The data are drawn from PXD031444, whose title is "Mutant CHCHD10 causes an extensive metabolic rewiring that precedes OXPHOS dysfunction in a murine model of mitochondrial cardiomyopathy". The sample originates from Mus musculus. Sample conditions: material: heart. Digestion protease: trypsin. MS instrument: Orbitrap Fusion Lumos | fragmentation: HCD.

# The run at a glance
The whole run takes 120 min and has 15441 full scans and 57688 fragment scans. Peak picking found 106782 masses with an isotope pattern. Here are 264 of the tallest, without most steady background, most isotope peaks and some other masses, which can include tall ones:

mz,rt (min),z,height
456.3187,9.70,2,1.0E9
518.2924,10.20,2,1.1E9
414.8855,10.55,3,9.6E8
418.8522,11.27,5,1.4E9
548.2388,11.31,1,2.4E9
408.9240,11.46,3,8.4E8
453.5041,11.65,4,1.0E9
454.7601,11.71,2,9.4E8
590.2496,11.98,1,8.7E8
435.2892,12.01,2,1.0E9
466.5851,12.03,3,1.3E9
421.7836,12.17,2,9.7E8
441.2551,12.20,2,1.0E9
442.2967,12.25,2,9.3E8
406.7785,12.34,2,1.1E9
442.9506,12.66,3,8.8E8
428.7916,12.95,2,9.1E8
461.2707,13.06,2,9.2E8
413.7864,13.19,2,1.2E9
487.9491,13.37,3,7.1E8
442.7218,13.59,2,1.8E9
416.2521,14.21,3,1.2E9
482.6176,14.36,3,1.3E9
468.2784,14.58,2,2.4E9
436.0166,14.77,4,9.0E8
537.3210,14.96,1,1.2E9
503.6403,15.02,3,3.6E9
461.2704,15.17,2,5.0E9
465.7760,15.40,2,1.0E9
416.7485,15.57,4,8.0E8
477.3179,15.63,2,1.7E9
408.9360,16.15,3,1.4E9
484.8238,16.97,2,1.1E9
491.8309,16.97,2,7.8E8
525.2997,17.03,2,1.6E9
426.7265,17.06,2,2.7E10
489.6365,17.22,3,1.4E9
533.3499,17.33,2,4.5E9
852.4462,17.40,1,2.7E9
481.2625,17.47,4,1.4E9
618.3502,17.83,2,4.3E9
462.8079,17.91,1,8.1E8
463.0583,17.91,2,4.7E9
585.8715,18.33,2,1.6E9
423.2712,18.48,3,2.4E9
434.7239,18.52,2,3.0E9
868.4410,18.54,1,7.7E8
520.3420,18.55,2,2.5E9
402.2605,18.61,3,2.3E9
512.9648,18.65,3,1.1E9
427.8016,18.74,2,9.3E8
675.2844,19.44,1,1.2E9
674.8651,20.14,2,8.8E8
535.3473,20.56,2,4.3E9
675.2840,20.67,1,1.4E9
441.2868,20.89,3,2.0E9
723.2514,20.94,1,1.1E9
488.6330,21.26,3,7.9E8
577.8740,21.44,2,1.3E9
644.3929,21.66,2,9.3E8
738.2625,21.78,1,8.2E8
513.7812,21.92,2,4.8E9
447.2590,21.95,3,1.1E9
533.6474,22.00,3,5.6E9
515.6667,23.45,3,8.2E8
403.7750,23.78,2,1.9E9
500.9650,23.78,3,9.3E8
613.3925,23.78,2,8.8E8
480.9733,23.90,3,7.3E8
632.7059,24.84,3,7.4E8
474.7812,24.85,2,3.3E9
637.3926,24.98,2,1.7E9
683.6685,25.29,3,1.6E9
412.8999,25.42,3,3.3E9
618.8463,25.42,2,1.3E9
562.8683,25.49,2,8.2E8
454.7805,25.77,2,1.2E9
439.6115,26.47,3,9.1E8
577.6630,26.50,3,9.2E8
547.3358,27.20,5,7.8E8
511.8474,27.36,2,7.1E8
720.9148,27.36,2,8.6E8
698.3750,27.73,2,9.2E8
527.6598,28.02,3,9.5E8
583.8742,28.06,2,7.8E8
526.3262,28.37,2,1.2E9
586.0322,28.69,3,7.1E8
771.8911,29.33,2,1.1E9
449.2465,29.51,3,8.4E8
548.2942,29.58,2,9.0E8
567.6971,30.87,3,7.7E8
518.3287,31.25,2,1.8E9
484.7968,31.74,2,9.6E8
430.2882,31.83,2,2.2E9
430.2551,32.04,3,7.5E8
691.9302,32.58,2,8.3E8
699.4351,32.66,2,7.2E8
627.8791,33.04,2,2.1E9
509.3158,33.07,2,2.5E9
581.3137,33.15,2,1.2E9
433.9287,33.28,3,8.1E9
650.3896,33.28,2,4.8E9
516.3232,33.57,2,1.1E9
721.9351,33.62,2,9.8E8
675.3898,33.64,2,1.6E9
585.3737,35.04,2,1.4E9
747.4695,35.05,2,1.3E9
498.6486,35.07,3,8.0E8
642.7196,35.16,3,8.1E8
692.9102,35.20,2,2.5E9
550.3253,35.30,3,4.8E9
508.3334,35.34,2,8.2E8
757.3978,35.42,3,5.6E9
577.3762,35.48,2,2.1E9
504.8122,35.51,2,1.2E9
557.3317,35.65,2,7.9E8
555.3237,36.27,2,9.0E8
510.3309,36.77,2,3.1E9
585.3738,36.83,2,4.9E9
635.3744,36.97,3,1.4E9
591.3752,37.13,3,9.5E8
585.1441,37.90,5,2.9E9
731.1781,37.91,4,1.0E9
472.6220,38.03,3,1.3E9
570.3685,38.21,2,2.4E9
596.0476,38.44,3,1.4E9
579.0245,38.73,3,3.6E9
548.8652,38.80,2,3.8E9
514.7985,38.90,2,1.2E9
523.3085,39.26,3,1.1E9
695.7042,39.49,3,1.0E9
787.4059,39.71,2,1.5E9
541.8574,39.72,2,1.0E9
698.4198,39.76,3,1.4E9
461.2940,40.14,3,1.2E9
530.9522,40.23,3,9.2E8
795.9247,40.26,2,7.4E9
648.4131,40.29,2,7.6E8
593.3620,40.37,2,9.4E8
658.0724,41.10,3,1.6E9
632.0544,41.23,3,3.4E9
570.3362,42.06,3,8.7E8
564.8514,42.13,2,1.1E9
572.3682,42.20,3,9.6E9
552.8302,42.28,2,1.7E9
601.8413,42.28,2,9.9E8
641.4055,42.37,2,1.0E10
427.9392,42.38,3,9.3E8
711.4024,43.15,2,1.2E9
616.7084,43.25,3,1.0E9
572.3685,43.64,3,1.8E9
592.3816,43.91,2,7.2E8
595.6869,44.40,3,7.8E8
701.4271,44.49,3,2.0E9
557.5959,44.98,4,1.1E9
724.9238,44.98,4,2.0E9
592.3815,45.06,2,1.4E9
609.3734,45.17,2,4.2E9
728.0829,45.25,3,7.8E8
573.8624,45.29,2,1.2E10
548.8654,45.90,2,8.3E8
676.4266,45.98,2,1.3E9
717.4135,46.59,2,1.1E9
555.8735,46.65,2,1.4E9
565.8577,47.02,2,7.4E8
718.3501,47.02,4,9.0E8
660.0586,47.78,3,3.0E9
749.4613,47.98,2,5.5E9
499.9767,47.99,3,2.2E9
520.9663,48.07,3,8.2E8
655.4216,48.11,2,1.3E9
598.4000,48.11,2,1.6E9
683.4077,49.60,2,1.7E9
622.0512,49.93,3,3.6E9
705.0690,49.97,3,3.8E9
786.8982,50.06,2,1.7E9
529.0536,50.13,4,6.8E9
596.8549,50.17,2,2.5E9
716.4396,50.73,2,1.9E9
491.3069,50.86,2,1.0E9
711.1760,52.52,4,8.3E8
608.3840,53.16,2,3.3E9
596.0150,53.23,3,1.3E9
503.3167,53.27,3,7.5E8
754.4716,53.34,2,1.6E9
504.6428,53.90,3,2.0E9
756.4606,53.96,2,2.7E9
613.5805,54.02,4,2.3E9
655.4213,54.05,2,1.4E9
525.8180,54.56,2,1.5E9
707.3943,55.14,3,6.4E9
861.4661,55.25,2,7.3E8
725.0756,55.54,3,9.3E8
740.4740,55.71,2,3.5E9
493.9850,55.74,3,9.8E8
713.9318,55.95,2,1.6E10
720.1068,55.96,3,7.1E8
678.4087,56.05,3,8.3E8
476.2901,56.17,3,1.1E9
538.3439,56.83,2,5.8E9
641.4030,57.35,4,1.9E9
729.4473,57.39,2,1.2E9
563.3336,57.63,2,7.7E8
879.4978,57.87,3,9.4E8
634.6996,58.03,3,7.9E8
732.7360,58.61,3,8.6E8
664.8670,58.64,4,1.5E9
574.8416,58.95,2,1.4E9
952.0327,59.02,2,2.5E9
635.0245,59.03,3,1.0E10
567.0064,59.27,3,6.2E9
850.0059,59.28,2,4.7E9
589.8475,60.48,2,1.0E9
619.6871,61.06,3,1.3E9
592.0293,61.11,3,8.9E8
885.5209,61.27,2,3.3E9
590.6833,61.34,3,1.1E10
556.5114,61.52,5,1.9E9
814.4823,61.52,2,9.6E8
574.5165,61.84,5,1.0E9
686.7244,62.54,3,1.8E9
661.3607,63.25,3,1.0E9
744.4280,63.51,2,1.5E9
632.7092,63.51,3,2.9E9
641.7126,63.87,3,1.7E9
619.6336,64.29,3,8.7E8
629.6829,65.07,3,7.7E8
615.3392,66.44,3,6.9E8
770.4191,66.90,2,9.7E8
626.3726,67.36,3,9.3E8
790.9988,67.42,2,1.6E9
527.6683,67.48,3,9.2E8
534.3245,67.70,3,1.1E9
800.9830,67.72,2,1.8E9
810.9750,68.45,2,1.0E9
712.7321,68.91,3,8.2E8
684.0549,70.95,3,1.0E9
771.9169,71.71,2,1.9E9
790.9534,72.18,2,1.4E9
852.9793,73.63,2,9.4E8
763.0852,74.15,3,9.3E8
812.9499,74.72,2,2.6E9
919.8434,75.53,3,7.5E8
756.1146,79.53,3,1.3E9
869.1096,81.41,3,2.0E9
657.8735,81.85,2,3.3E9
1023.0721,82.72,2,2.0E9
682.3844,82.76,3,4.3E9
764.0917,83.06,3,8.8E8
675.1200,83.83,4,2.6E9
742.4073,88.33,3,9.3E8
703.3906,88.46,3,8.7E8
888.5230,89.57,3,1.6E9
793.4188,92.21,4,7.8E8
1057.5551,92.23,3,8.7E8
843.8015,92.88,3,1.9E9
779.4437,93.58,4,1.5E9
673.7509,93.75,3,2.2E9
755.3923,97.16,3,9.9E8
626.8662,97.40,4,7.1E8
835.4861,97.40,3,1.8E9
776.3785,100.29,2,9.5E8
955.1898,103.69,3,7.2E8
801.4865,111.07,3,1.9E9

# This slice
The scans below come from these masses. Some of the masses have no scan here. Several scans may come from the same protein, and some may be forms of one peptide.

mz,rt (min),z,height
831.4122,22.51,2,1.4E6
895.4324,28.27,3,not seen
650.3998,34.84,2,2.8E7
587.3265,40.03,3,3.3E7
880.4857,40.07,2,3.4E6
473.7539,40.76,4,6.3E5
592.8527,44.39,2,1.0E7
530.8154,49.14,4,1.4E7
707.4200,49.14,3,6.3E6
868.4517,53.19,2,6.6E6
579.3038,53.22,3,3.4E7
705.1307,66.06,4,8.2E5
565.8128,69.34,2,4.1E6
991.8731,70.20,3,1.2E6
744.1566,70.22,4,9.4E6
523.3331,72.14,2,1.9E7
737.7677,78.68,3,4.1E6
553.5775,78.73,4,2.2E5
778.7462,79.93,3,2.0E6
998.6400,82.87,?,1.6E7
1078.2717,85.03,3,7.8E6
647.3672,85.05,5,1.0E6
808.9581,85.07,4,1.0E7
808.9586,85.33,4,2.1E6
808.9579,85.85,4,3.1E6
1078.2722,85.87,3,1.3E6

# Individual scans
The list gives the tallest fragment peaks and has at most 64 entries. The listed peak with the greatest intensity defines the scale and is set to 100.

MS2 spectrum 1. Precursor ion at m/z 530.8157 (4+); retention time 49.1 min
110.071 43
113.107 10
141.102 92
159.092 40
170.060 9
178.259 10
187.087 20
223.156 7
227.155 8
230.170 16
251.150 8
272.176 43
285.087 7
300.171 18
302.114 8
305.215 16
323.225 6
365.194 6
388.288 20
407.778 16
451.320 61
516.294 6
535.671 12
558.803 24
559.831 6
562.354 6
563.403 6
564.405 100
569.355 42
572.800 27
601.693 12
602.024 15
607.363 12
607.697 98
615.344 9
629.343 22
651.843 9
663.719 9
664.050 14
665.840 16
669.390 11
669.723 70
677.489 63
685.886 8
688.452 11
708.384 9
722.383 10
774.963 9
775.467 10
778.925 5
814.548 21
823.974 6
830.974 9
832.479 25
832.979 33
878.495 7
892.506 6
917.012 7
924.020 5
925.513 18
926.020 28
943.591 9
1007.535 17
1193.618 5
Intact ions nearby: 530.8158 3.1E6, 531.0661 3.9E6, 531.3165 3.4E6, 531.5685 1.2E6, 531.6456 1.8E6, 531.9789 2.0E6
Putative IDs:
  IWDTTQK[TMTpro]EHLLK[TMTpro] (confident)
Fragment annotation:
110.071: imm(H)
159.092: imm(W)
223.156: internal HL-CO
251.150: internal HL
272.176: a2
300.171: b2
302.114: internal WD
305.215: intact tag
407.778: y4++
451.320: y1
535.671: y8+++
562.354: internal K[TMTpro]E
564.405: y2
569.355: y9+++
607.697: y10+++
669.723: y11+++
677.489: y3
688.452: y6++
722.383: b9++
778.925: b10++
814.548: y4
943.591: y5

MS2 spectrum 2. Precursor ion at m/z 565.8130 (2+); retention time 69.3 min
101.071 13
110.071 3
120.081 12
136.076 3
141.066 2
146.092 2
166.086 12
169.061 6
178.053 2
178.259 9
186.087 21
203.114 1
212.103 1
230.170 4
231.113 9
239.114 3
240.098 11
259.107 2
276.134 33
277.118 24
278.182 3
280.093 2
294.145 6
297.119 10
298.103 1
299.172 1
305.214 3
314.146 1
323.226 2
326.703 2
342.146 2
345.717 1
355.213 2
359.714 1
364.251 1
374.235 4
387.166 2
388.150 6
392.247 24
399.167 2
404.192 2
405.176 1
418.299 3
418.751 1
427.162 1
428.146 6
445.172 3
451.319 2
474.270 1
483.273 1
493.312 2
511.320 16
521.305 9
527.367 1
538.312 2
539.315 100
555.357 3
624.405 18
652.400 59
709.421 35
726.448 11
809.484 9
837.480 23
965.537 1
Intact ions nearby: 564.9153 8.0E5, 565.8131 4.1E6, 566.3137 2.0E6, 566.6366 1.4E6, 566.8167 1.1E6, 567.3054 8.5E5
Putative IDs:
  [TMTpro]-SFIGQQF (confident)
Fragment annotation:
101.071: imm(Q)
120.081: imm(F)
166.086: y1
186.087: internal GQ
276.134: y2-H2O
277.118: y2-NH3
294.145: y2
299.172: internal IGQ
305.214: intact tag
314.146: internal GQQ
364.251: a1
392.247: b1
404.192: y3-H2O
405.176: y3-NH3
511.320: a2
521.305: b2-H2O
539.315: b2
624.405: a3
652.400: b3
709.421: b4
809.484: a5
837.480: b5
965.537: b6

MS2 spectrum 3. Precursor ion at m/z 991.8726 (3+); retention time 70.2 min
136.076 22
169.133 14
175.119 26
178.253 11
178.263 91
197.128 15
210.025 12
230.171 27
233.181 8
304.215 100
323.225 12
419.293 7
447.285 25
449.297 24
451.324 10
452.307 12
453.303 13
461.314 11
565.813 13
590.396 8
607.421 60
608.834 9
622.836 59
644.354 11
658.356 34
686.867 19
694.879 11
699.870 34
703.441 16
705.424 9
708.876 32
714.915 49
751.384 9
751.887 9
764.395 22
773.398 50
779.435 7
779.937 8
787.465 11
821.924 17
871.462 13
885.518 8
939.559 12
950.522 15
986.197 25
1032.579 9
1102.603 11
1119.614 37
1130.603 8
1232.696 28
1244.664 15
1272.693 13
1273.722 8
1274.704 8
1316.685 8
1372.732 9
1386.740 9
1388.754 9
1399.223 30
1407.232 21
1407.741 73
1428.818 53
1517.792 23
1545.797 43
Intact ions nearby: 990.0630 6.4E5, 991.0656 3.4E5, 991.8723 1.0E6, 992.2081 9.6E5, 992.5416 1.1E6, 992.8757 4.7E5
Putative IDs:
  [TMTpro]-RLETYYNATEPVISFYDK[TMTpro]R (confident)
Fragment annotation:
136.076: imm(Y)
169.133: internal PV-CO
175.119: y1
197.128: internal PV
304.215: y2++
461.314: b1
565.813: b6++
590.396: y2-NH3
607.421: y2
622.836: b7++
658.356: b8++
699.870: b9-H2O++
703.441: b3
705.424: y3-NH3
708.876: b9++
714.915: y9++
764.395: b10-H2O++
773.398: b10++
779.435: y10++
779.937: y10++ M+1
787.465: b4-NH3
821.924: b11++
871.462: b12++
885.518: y4
950.522: b5-NH3
986.197: parent-NH3+++
1032.579: y5
1119.614: y6
1232.696: y7
1244.664: b7
1428.818: y9
1517.792: a10
1545.797: b10

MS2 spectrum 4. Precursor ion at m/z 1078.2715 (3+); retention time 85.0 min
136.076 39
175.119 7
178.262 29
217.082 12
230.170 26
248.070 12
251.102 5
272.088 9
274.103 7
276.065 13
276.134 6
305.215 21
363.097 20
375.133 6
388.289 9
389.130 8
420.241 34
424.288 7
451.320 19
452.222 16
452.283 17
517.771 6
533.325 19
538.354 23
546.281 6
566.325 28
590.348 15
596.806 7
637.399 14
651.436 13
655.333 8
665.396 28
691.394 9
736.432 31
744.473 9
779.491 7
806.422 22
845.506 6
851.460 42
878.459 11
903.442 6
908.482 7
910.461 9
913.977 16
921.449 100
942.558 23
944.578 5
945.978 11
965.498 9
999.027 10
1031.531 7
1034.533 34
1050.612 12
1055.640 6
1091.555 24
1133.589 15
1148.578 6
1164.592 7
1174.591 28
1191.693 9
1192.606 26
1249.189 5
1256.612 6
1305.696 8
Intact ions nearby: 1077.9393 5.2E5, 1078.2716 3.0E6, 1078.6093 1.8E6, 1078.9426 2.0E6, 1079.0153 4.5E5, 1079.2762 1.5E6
Putative IDs:
  [TMTpro]-FNVAN[Deamidated]GGPAPDVVSDK[TMTpro]IYQISK[TMTpro] (confident)
Fragment annotation:
136.076: imm(Y)
305.215: intact tag
424.288: a1
451.320: y1
452.283: b1
538.354: y2
566.325: b2
637.399: a3
651.436: y3
665.396: b3
736.432: b4
744.473: y7++
779.491: y4
845.506: y9++
851.460: b5
908.482: b6
942.558: y5
944.578: y11++
965.498: b7
1050.612: y13++
1055.640: y6
1133.589: b9
1191.693: y17++
1249.189: y18++

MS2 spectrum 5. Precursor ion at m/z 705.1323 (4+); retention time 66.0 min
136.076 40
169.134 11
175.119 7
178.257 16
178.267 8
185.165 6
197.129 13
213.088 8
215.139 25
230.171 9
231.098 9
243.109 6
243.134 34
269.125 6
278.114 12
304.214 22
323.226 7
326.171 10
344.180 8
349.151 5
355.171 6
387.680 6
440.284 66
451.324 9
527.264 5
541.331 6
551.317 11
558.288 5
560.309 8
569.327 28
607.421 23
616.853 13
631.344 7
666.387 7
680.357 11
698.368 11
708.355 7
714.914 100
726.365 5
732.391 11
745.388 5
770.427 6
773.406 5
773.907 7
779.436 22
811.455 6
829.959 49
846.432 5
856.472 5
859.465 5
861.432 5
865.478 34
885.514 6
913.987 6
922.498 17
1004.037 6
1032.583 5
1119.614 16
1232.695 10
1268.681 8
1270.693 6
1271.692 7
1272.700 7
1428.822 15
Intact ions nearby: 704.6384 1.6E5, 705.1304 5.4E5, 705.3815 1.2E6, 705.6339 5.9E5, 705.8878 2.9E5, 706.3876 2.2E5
Relative to scan 3, this peptide measures about 156.10 Da lighter. Shared peaks include scan 3's y2++, y4, y5, y6, y7, y9, y9++ and y10++.
Putative IDs:
  [TMTpro]-LETYYNATEPVISFYDK[TMTpro]R (confident)
Fragment annotation:
136.076: imm(Y)
169.134: internal PV-CO
175.119: y1
197.129: internal PV
213.088: internal ET-H2O
231.098: internal ET
278.114: internal YN
304.214: y2++
326.171: internal EPV
349.151: internal YNA
560.309: y6++
607.421: y2
616.853: y7++
666.387: y8++
714.914: y9++
770.427: y10-H2O++
779.436: y10++
811.455: b4
829.959: y11++
856.472: y12-H2O++
865.478: y12++
885.514: y4
913.987: y13-NH3++
922.498: y13++
1004.037: y14++
1032.583: y5
1119.614: y6
1232.695: y7
1428.822: y9

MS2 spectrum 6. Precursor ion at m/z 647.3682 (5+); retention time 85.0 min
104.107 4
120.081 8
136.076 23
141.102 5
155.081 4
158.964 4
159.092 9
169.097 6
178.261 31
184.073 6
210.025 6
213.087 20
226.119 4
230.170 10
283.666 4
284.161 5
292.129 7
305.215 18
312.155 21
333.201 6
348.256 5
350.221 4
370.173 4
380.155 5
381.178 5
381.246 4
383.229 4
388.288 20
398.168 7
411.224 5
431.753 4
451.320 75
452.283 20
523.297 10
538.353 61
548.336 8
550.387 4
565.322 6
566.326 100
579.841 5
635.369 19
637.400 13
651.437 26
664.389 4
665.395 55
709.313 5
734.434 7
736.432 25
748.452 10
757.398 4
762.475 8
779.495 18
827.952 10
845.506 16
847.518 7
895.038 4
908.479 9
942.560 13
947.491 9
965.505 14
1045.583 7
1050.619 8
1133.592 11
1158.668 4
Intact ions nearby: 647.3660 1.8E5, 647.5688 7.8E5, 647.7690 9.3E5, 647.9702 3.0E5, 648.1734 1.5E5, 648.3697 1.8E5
Same neutral mass as scan 4, at another charge and at about the same time. The peaks in common include that scan's b9, y1, y2, y3, y4, y5, y9++ and y13++.
Putative IDs:
  [TMTpro]-FNVAN[Deamidated]GGPAPDVVSDK[TMTpro]IYQISK[TMTpro] (fairly confident)
Fragment annotation:
120.081: imm(F)
136.076: imm(Y)
141.102: internal PA-CO
155.081: internal GP
169.097: internal PA
213.087: internal PD
226.119: internal GPA
292.129: internal YQ
305.215: intact tag
312.155: internal PDV
381.178: internal PAPD
381.246: y4-H2O++
411.224: internal PDVV
451.320: y1
452.283: b1
538.353: y2
548.336: internal DK[TMTpro]
566.326: b2
635.369: internal SDK[TMTpro]
637.400: a3
651.437: y3
665.395: b3
734.434: internal VSDK[TMTpro]
736.432: b4
748.452: internal SDK[TMTpro]I
762.475: y4-NH3
779.495: y4
845.506: y9++
895.038: y10++
908.479: b6
942.560: y5
947.491: b7-H2O
965.505: b7
1050.619: y13++
1133.592: b9

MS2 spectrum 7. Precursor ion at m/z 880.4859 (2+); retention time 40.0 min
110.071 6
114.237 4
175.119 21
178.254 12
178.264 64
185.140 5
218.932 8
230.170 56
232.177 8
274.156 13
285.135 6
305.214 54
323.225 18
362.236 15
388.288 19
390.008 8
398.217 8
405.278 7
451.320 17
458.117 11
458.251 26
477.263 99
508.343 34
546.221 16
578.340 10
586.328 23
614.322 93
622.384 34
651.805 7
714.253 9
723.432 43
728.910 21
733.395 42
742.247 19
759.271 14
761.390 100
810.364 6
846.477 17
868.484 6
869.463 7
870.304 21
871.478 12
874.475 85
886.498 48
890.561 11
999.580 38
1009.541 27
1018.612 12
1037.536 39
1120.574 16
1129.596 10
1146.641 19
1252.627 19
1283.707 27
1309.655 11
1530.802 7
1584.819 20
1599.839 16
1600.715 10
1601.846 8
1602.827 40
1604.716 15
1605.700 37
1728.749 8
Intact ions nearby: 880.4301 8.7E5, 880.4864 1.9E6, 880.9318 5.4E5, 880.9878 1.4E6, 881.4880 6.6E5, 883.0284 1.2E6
Putative IDs:
  [TMTpro]-GDHFLYTNGK[TMTpro] (confident)
Fragment annotation:
110.071: imm(H)
285.135: internal HF
305.214: intact tag
362.236: b1
398.217: internal HFL
451.320: y1
477.263: b2
508.343: y2
586.328: a3
614.322: b3
622.384: y3
723.432: y4
733.395: a4
761.390: b4
846.477: a5
868.484: y5-H2O
869.463: y5-NH3
871.478: parent-H2O++
874.475: b5
886.498: y5
999.580: y6
1009.541: a6
1037.536: b6
1120.574: b7-H2O
1146.641: y7
1252.627: b8
1283.707: y8
1309.655: b9

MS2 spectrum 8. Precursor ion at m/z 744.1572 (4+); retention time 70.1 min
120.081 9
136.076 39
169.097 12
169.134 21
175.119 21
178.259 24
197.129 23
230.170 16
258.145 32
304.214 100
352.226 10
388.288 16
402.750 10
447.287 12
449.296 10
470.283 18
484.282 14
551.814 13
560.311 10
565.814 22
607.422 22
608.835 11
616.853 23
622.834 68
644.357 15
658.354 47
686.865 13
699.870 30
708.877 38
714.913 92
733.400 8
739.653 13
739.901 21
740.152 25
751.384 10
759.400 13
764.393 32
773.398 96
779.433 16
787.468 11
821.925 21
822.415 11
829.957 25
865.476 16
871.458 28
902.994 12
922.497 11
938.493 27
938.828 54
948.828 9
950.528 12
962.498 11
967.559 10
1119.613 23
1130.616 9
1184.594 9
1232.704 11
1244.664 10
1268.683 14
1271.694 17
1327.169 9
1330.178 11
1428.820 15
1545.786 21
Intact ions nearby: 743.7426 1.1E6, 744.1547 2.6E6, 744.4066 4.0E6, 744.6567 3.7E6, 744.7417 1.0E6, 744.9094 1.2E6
Same neutral mass as scan 3, in a different charge state and at about the same time. Shared peaks include that scan's y1, y2, y2++, y6, y7, y9, y9++ and y10++.
Putative IDs:
  [TMTpro]-RLETYYNATEPVISFYDK[TMTpro]R (confident)
Fragment annotation:
120.081: imm(F)
136.076: imm(Y)
169.134: internal PV-CO
175.119: y1
197.129: internal PV
304.214: y2++
352.226: b3++
402.750: b4++
484.282: b5++
560.311: y6++
565.814: b6++
607.422: y2
616.853: y7++
622.834: b7++
658.354: b8++
699.870: b9-H2O++
708.877: b9++
714.913: y9++
739.653: parent-H2O++++
739.901: parent-NH3++++
740.152: parent-NH3++++ M+1
764.393: b10-H2O++
773.398: b10++
779.433: y10++
787.468: b4-NH3
821.925: b11++
829.957: y11++
865.476: y12++
871.458: b12++
922.497: y13++
950.528: b5-NH3
967.559: b5
1119.613: y6
1130.616: b6
1232.704: y7
1244.664: b7
1428.820: y9
1545.786: b10

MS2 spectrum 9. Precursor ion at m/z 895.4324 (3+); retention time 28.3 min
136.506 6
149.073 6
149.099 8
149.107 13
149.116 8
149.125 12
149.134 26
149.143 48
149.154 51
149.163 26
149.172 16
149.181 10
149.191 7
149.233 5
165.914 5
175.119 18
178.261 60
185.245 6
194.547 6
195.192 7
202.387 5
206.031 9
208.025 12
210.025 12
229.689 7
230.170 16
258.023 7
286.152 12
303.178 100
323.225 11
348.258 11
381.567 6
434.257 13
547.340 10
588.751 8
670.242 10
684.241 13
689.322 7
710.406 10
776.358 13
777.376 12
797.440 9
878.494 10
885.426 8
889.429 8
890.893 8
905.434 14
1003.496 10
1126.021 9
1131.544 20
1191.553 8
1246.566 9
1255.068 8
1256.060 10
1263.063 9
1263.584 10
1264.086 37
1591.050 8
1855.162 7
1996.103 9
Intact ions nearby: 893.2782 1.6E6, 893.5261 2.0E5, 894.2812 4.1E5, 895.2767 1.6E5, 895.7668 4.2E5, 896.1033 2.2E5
Putative IDs:
  [TMTpro]-ELYSPSGERDDAGQVSPSSDQR (confident)
Fragment annotation:
175.119: y1
286.152: y2-NH3
303.178: y2
434.257: b1
547.340: b2
689.322: y6
710.406: b3
776.358: y7
777.376: b11++
797.440: b4
889.429: parent-H2O+++
905.434: b14++
1003.496: y9
1126.021: y21++
1131.544: y11
1191.553: b20++
1246.566: y12

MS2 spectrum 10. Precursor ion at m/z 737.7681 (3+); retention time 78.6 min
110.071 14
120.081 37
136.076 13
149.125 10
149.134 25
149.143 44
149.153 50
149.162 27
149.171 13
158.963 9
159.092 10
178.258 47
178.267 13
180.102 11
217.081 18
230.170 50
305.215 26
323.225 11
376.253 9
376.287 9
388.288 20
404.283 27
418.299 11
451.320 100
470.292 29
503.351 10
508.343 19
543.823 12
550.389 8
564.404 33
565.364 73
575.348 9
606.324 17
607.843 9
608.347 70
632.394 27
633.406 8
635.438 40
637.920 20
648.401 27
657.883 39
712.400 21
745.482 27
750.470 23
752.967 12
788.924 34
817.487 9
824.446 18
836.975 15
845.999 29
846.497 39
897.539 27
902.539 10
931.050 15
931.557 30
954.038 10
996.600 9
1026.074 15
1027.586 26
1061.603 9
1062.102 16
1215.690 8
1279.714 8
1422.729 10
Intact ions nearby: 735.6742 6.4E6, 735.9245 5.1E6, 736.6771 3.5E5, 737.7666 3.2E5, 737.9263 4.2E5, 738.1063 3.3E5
Putative IDs:
  [TMTpro]-K[TMTpro]SDFEVFDALK[TMTpro] (confident)
Fragment annotation:
120.081: imm(F)
305.215: intact tag
451.320: y1
470.292: b3++
543.823: b4++
564.404: y2
608.347: b5++
635.438: y3
657.883: b6++
750.470: y4
788.924: b8++
824.446: b9++
897.539: y5
996.600: y6
1215.690: b5

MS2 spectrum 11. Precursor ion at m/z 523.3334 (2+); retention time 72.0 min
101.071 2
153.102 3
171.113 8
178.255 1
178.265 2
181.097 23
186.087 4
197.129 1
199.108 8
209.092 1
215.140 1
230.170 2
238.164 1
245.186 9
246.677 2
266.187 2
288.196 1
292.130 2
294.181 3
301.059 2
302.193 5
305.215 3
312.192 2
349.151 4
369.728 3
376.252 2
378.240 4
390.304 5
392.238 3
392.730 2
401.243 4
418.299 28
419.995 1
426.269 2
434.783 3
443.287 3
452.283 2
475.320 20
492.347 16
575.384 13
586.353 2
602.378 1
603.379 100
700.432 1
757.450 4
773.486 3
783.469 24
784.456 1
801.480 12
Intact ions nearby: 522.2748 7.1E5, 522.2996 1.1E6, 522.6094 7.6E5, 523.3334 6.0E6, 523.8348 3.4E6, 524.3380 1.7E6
Putative IDs:
  [TMTpro]-IGQPTLL (fairly confident)
Fragment annotation:
101.071: imm(Q)
171.113: internal PT-CO
181.097: internal PT-H2O
186.087: internal GQ
197.129: internal TL-H2O
199.108: internal PT
215.140: internal TL
245.186: y2
294.181: internal PTL-H2O
305.215: intact tag
312.192: internal PTL
390.304: a1
418.299: b1
443.287: y4
475.320: b2
575.384: a3
586.353: b3-NH3
603.379: b3
700.432: b4
773.486: a5
783.469: b5-H2O
784.456: b5-NH3
801.480: b5

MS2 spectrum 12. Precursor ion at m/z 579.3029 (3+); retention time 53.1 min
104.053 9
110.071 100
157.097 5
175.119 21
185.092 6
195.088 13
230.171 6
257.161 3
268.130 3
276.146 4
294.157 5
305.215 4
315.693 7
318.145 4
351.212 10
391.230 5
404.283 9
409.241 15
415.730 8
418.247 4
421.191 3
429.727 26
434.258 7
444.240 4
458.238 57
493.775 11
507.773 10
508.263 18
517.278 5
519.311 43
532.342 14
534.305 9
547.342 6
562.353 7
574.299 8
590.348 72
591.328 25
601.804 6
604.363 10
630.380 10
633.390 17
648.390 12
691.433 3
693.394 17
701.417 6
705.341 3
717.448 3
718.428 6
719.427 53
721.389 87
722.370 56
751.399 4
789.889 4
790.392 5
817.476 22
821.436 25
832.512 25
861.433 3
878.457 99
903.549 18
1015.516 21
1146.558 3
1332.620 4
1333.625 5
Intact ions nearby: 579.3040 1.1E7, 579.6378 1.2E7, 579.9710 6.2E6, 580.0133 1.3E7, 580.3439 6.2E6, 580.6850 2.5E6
Putative IDs:
  [TMTpro]-VDAMHGVMGPYVR (confident)
Fragment annotation:
104.053: imm(M)
110.071: imm(H)
157.097: internal GV
175.119: y1
195.088: internal HG
257.161: y2-NH3
294.157: internal HGV
305.215: intact tag
318.145: internal GPY
404.283: b1
429.727: b5++
458.238: b6++
507.773: b7++
508.263: y9++
517.278: y4-NH3
519.311: b2
534.305: y4
562.353: a3
574.299: y5-NH3
590.348: b3
591.328: y5
601.804: b9++
693.394: a4
705.341: y6-NH3
721.389: b4
722.370: y6
821.436: y7
861.433: y8-NH3
878.457: y8
1015.516: y9
1146.558: y10
1332.620: y12
1333.625: y12 M+1

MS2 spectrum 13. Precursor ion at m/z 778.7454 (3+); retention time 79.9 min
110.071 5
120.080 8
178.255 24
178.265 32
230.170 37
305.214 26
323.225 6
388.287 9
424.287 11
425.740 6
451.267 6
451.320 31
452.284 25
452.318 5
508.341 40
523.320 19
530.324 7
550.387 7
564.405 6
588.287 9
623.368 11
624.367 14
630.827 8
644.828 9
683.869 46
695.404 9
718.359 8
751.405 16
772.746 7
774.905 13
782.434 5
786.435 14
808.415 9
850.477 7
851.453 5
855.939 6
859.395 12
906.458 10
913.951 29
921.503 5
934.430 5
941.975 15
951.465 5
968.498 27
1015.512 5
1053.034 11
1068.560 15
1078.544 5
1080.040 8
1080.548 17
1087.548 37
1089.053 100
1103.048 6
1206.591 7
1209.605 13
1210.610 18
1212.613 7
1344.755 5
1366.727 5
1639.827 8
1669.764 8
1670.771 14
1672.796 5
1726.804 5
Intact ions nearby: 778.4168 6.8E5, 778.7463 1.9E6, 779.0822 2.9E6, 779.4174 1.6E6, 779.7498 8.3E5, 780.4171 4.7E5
Putative IDs: no confident match

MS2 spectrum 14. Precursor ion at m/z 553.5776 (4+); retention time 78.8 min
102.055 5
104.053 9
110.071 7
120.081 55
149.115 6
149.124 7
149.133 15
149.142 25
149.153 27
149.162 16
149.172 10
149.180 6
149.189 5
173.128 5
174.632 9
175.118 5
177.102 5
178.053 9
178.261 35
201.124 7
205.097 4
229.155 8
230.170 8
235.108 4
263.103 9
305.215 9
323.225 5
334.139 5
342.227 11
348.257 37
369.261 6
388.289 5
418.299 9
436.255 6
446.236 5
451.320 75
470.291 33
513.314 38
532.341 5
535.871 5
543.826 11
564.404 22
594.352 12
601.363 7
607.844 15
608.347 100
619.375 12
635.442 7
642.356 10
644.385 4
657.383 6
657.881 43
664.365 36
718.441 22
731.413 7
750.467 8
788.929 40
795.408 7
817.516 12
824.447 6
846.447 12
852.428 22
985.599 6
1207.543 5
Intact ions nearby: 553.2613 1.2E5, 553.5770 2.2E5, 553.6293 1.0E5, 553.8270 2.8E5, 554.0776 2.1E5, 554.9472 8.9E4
Same neutral mass as scan 10, at another charge and at about the same time. The peaks in common include scan 10's b5++, b6++, b8++, b9++, y1, y2, y3 and y4.
Putative IDs:
  [TMTpro]-K[TMTpro]SDFEVFDALK[TMTpro] (confident)
Fragment annotation:
102.055: imm(E)
120.081: imm(F)
235.108: internal DF-CO
263.103: internal DF
305.215: intact tag
334.139: internal FDA
369.261: b1++
451.320: y1
470.291: b3++
543.826: b4++
564.404: y2
608.347: b5++
635.442: y3
657.881: b6++
731.413: b7++
750.467: y4
788.929: b8++
824.447: b9++

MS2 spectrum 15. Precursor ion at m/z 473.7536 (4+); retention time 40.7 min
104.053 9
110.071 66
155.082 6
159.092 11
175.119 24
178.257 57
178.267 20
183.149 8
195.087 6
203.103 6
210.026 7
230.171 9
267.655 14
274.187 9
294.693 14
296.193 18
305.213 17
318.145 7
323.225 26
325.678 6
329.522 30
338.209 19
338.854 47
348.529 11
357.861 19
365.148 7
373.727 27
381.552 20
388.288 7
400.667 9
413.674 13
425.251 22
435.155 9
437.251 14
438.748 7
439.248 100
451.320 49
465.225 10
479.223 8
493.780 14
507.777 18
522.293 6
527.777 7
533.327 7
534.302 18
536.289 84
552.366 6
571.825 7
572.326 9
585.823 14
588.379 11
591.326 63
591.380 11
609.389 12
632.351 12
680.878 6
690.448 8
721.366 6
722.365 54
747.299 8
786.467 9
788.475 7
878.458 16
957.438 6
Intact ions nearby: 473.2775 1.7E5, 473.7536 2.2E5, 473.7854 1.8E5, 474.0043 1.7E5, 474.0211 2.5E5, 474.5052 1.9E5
Against scan 12, the neutral mass is about 156.10 Da heavier. Recurring here: scan 12's y1, y4, y5, y6 and y8. Moved by the same mass, divided by the ion's charge: that scan's b5++ to 507.777 (b6++ here), b6++ to 536.289 (b7++ here), b7++ to 585.823 (b8++ here).
Putative IDs:
  [TMTpro]-RVDAMHGVMGPYVR (confident)
Fragment annotation:
104.053: imm(M)
110.071: imm(H)
155.082: internal GP
175.119: y1
195.087: internal HG
267.655: y4++
274.187: y2
305.213: intact tag
318.145: internal GPY
338.209: b3++
338.854: b6+++
357.861: b7+++
373.727: b4++
437.251: y3
439.248: b5++
507.777: b6++
527.777: b7-NH3++
534.302: y4
536.289: b7++
585.823: b8++
591.326: y5
722.365: y6
878.458: y8

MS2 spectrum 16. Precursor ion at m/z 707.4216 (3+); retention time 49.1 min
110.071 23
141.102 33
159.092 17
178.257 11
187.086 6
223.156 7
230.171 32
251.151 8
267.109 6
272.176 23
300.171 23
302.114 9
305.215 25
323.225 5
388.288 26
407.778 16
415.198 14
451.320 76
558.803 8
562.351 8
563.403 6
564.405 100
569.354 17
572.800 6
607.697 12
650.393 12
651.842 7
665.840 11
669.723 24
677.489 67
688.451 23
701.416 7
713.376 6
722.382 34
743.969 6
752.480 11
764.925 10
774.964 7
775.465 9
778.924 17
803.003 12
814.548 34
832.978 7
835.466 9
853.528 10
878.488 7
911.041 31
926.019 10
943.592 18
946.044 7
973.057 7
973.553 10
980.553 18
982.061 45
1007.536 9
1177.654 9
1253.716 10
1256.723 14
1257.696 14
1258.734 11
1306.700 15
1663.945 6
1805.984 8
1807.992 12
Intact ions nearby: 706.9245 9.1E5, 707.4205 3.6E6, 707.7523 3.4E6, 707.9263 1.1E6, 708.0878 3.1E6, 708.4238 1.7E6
Same neutral mass as scan 1, in a different charge state and at about the same time. Shared peaks include scan 1's y3, y4, y4++, y5, y6++, y9+++, y10+++ and y11+++.
Putative IDs:
  IWDTTQK[TMTpro]EHLLK[TMTpro] (confident)
Fragment annotation:
110.071: imm(H)
159.092: imm(W)
223.156: internal HL-CO
251.151: internal HL
267.109: internal EH
272.176: a2
300.171: b2
302.114: internal WD
305.215: intact tag
407.778: y4++
415.198: b3
451.320: y1
562.351: internal K[TMTpro]E
564.405: y2
569.354: y9+++
607.697: y10+++
669.723: y11+++
677.489: y3
688.451: y6++
701.416: parent-H2O+++
713.376: b9-H2O++
722.382: b9++
743.969: y7-NH3++
752.480: y7++
778.924: b10++
803.003: y8++
814.548: y4
835.466: b11++
853.528: y9++
911.041: y10++
943.592: y5
1177.654: b7
1306.700: b8

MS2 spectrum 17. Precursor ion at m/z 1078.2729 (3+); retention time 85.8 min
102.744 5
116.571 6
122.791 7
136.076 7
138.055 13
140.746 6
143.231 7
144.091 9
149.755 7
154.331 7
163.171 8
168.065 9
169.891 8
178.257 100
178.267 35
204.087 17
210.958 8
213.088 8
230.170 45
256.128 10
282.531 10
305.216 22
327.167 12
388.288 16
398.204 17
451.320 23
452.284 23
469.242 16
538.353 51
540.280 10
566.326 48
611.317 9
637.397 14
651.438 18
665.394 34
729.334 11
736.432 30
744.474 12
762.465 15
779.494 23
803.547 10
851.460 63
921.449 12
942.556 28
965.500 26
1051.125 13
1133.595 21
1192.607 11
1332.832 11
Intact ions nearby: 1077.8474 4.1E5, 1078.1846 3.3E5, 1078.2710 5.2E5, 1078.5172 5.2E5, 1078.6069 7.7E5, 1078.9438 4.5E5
Same precursor as scan 4. The peaks in common include that scan's b7, b9, y1, y2, y3, y4, y5 and y7++.
Putative IDs:
  [TMTpro]-FNVAN[Deamidated]GGPAPDVVSDK[TMTpro]IYQISK[TMTpro] (confident)
Fragment annotation:
136.076: imm(Y)
213.088: internal PD
305.216: intact tag
451.320: y1
452.284: b1
538.353: y2
566.326: b2
637.397: a3
651.438: y3
665.394: b3
736.432: b4
744.474: y7++
762.465: y4-NH3
779.494: y4
851.460: b5
942.556: y5
965.500: b7
1133.595: b9

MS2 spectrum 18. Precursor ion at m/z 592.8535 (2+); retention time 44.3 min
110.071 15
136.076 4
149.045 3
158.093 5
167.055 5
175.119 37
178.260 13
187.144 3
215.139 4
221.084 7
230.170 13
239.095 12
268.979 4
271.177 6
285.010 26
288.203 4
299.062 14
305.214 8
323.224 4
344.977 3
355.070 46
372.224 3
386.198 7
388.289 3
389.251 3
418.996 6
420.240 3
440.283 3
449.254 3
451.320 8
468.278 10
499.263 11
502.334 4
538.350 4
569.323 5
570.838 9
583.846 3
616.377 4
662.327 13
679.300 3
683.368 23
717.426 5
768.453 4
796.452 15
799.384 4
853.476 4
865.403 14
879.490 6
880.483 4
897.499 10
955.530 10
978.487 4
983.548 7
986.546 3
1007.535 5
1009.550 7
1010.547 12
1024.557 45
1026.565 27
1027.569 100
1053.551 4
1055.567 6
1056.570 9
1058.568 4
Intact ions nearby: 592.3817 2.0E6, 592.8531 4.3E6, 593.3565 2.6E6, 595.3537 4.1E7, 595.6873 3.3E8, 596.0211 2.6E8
Putative IDs:
  [TMTpro]-YTNLTLR (confident)
Fragment annotation:
136.076: imm(Y)
158.093: y1-NH3
175.119: y1
271.177: y2-NH3
288.203: y2
305.214: intact tag
372.224: y3-NH3
389.251: y3
440.283: a1
468.278: b1
502.334: y4
569.323: b2
583.846: parent-H2O++
616.377: y5
683.368: b3
717.426: y6
768.453: a4
796.452: b4
879.490: b5-H2O
897.499: b5

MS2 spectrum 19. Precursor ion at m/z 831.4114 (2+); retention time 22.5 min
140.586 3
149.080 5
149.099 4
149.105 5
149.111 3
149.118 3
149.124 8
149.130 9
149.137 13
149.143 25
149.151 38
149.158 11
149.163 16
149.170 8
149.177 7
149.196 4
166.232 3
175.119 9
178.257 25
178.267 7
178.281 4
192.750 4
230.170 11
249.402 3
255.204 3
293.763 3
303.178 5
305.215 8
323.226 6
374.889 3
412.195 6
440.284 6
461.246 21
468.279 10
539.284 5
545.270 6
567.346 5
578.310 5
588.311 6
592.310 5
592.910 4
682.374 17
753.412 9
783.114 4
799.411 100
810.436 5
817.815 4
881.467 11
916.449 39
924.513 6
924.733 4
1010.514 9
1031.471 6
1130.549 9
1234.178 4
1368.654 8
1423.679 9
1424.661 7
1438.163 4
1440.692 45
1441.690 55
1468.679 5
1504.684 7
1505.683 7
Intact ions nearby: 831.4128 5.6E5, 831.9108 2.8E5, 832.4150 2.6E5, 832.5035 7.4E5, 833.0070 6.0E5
Putative IDs:
  [TMTpro]-YVDAGAETM[Oxidation]TQR (fairly confident)
Fragment annotation:
175.119: y1
303.178: y2
305.215: intact tag
440.284: a1
468.279: b1
567.346: b2
588.311: y5-CH4SO
682.374: b3
753.412: b4
799.411: parent-CH4SO++
810.436: b5
881.467: b6
916.449: y9-CH4SO
1010.514: b7
1031.471: y10-CH4SO
1130.549: y11-CH4SO

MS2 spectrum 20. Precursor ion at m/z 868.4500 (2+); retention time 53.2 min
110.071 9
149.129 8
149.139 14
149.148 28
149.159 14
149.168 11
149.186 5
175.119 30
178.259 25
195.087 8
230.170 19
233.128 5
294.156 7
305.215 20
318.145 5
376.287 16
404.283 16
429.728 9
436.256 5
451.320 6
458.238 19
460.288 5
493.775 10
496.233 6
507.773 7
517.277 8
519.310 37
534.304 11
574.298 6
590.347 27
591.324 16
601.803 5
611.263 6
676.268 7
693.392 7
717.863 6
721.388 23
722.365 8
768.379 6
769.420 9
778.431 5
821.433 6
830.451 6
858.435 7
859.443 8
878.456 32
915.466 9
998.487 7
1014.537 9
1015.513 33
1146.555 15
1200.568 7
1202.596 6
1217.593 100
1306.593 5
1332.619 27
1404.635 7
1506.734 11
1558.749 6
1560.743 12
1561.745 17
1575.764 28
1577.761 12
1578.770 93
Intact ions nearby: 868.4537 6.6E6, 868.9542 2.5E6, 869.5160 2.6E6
Same neutral mass as scan 12, in a different charge state and at about the same time. Recurring here: scan 12's y4, y5, y6, y7, y8, y9, y10 and y12.
Putative IDs:
  [TMTpro]-VDAMHGVMGPYVR (confident)
Fragment annotation:
110.071: imm(H)
175.119: y1
195.087: internal HG
294.156: internal HGV
305.215: intact tag
318.145: internal GPY
376.287: a1
404.283: b1
458.238: b6++
507.773: b7++
517.277: y4-NH3
519.310: b2
534.304: y4
574.298: y5-NH3
590.347: b3
591.324: y5
601.803: b9++
693.392: a4
721.388: b4
722.365: y6
821.433: y7
859.443: parent-H2O++
878.456: y8
915.466: b6
998.487: y9-NH3
1014.537: b7
1015.513: y9
1146.555: y10
1200.568: y11-NH3
1202.596: b9
1217.593: y11
1332.619: y12

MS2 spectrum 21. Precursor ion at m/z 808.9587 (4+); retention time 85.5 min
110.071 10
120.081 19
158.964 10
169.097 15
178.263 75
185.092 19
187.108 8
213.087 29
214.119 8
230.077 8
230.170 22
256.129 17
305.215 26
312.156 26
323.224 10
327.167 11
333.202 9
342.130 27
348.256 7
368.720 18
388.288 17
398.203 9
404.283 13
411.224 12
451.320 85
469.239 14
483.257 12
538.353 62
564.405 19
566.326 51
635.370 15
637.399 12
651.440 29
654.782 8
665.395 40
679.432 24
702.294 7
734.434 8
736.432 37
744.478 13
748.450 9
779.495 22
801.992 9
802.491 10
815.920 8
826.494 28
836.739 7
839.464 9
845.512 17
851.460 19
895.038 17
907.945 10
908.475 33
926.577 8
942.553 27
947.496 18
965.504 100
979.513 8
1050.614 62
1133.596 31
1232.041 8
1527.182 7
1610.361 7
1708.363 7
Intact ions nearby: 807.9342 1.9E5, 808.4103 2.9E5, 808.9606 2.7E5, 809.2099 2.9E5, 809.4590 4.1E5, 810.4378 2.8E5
The same neutral mass as scan 6, at another charge and at about the same time. Shared peaks include that scan's y1, y2, y3, y4, y5, y9++, y10++ and y13++.
Putative IDs:
  [TMTpro]-FNVAN[Deamidated]GGPAPDVVSDK[TMTpro]IYQISK[TMTpro] (confident)
Fragment annotation:
120.081: imm(F)
169.097: internal PA
185.092: internal PD-CO
187.108: internal VS
213.087: internal PD
214.119: internal NV
230.077: internal N[Deamidated]GG
305.215: intact tag
312.156: internal PDV
411.224: internal PDVV
451.320: y1
538.353: y2
566.326: b2
635.370: internal SDK[TMTpro]
637.399: a3
651.440: y3
665.395: b3
734.434: internal VSDK[TMTpro]
736.432: b4
744.478: y7++
748.450: internal SDK[TMTpro]I
779.495: y4
801.992: y8++
802.491: y8++ M+1
845.512: y9++
851.460: b5
895.038: y10++
908.475: b6
942.553: y5
947.496: b7-H2O
965.504: b7
1050.614: y13++
1133.596: b9

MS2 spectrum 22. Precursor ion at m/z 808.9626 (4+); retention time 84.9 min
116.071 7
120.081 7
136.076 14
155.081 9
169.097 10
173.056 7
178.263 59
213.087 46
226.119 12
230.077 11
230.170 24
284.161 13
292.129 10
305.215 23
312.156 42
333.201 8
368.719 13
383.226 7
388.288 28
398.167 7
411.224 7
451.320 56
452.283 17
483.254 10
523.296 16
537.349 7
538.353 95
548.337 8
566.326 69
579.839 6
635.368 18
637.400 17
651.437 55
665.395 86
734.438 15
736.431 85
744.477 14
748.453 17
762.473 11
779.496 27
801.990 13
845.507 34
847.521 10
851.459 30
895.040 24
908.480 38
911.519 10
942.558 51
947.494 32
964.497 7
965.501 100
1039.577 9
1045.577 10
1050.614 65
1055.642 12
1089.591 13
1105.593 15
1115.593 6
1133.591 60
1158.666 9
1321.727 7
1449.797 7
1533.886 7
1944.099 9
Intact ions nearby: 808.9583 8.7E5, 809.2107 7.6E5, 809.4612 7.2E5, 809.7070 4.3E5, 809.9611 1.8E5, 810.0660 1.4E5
The same precursor as scan 21. Recurring here: scan 21's y3, y4, y5, y7++, y8++, y9++, y10++ and y13++.
Putative IDs:
  [TMTpro]-FNVAN[Deamidated]GGPAPDVVSDK[TMTpro]IYQISK[TMTpro] (fairly confident)
Fragment annotation:
120.081: imm(F)
136.076: imm(Y)
155.081: internal GP
169.097: internal PA
173.056: internal N[Deamidated]G
213.087: internal PD
226.119: internal GPA
230.077: internal N[Deamidated]GG
292.129: internal YQ
305.215: intact tag
312.156: internal PDV
411.224: internal PDVV
451.320: y1
452.283: b1
538.353: y2
548.337: internal DK[TMTpro]
566.326: b2
635.368: internal SDK[TMTpro]
637.400: a3
651.437: y3
665.395: b3
734.438: internal VSDK[TMTpro]
736.431: b4
744.477: y7++
748.453: internal SDK[TMTpro]I
762.473: y4-NH3
779.496: y4
801.990: y8++
845.507: y9++
851.459: b5
895.040: y10++
908.480: b6
942.558: y5
947.494: b7-H2O
965.501: b7
1050.614: y13++
1055.642: y6
1089.591: b16++
1105.593: a9
1133.591: b9

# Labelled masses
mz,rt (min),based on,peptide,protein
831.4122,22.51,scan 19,[TMTpro]-YVDAGAETM[Oxidation]TQR,Ak1
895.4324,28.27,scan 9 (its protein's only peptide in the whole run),[TMTpro]-ELYSPSGERDDAGQVSPSSDQR,Synm (rests on one peptide)
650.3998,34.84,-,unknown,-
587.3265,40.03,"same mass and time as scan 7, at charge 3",[TMTpro]-GDHFLYTNGK[TMTpro],Wdr1
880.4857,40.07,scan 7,[TMTpro]-GDHFLYTNGK[TMTpro],Wdr1
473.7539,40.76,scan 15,[TMTpro]-RVDAMHGVMGPYVR,Pgm5
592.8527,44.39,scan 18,[TMTpro]-YTNLTLR,Wdr1
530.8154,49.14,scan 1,IWDTTQK[TMTpro]EHLLK[TMTpro],Wdr1
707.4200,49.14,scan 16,IWDTTQK[TMTpro]EHLLK[TMTpro],Wdr1
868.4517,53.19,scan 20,[TMTpro]-VDAMHGVMGPYVR,Pgm5
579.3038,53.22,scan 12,[TMTpro]-VDAMHGVMGPYVR,Pgm5
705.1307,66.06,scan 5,[TMTpro]-LETYYNATEPVISFYDK[TMTpro]R,Ak1
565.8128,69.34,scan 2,[TMTpro]-SFIGQQF,Pgm5
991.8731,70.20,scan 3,[TMTpro]-RLETYYNATEPVISFYDK[TMTpro]R,Ak1
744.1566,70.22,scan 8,[TMTpro]-RLETYYNATEPVISFYDK[TMTpro]R,Ak1
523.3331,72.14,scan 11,[TMTpro]-IGQPTLL,Ak1
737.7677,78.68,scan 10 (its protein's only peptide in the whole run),[TMTpro]-K[TMTpro]SDFEVFDALK[TMTpro],Prkab2 (rests on one peptide)
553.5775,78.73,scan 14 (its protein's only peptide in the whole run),[TMTpro]-K[TMTpro]SDFEVFDALK[TMTpro],Prkab2 (rests on one peptide)
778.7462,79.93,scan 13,unknown,-
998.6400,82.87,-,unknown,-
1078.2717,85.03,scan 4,[TMTpro]-FNVAN[Deamidated]GGPAPDVVSDK[TMTpro]IYQISK[TMTpro],Pgm5
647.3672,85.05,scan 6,[TMTpro]-FNVAN[Deamidated]GGPAPDVVSDK[TMTpro]IYQISK[TMTpro],Pgm5
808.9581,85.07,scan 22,[TMTpro]-FNVAN[Deamidated]GGPAPDVVSDK[TMTpro]IYQISK[TMTpro],Pgm5
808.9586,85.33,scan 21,[TMTpro]-FNVAN[Deamidated]GGPAPDVVSDK[TMTpro]IYQISK[TMTpro],Pgm5
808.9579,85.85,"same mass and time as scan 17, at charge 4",[TMTpro]-FNVAN[Deamidated]GGPAPDVVSDK[TMTpro]IYQISK[TMTpro],Pgm5
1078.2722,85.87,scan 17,[TMTpro]-FNVAN[Deamidated]GGPAPDVVSDK[TMTpro]IYQISK[TMTpro],Pgm5

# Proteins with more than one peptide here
- Scans 1, 7, 16 and 18: 3 peptides of WD repeat-containing protein 1 (Wdr1, O88342). These scans cover residues 29-38, 84-95 and 390-396 of its 606 residues.
- Scans 2, 4, 6, 12, 15, 17, 20, 21 and 22: 4 peptides of Phosphoglucomutase-like protein 5 (Pgm5, Q8BZF8). These scans cover residues 136-157, 226-239 and 458-464 of its 567 residues.
- Scans 3, 5, 8, 11 and 19: 4 peptides of Adenylate kinase isoenzyme 1 (Ak1, Q9R0Y5). These scans cover residues 109-115, 117-128 and 149-167 of its 194 residues.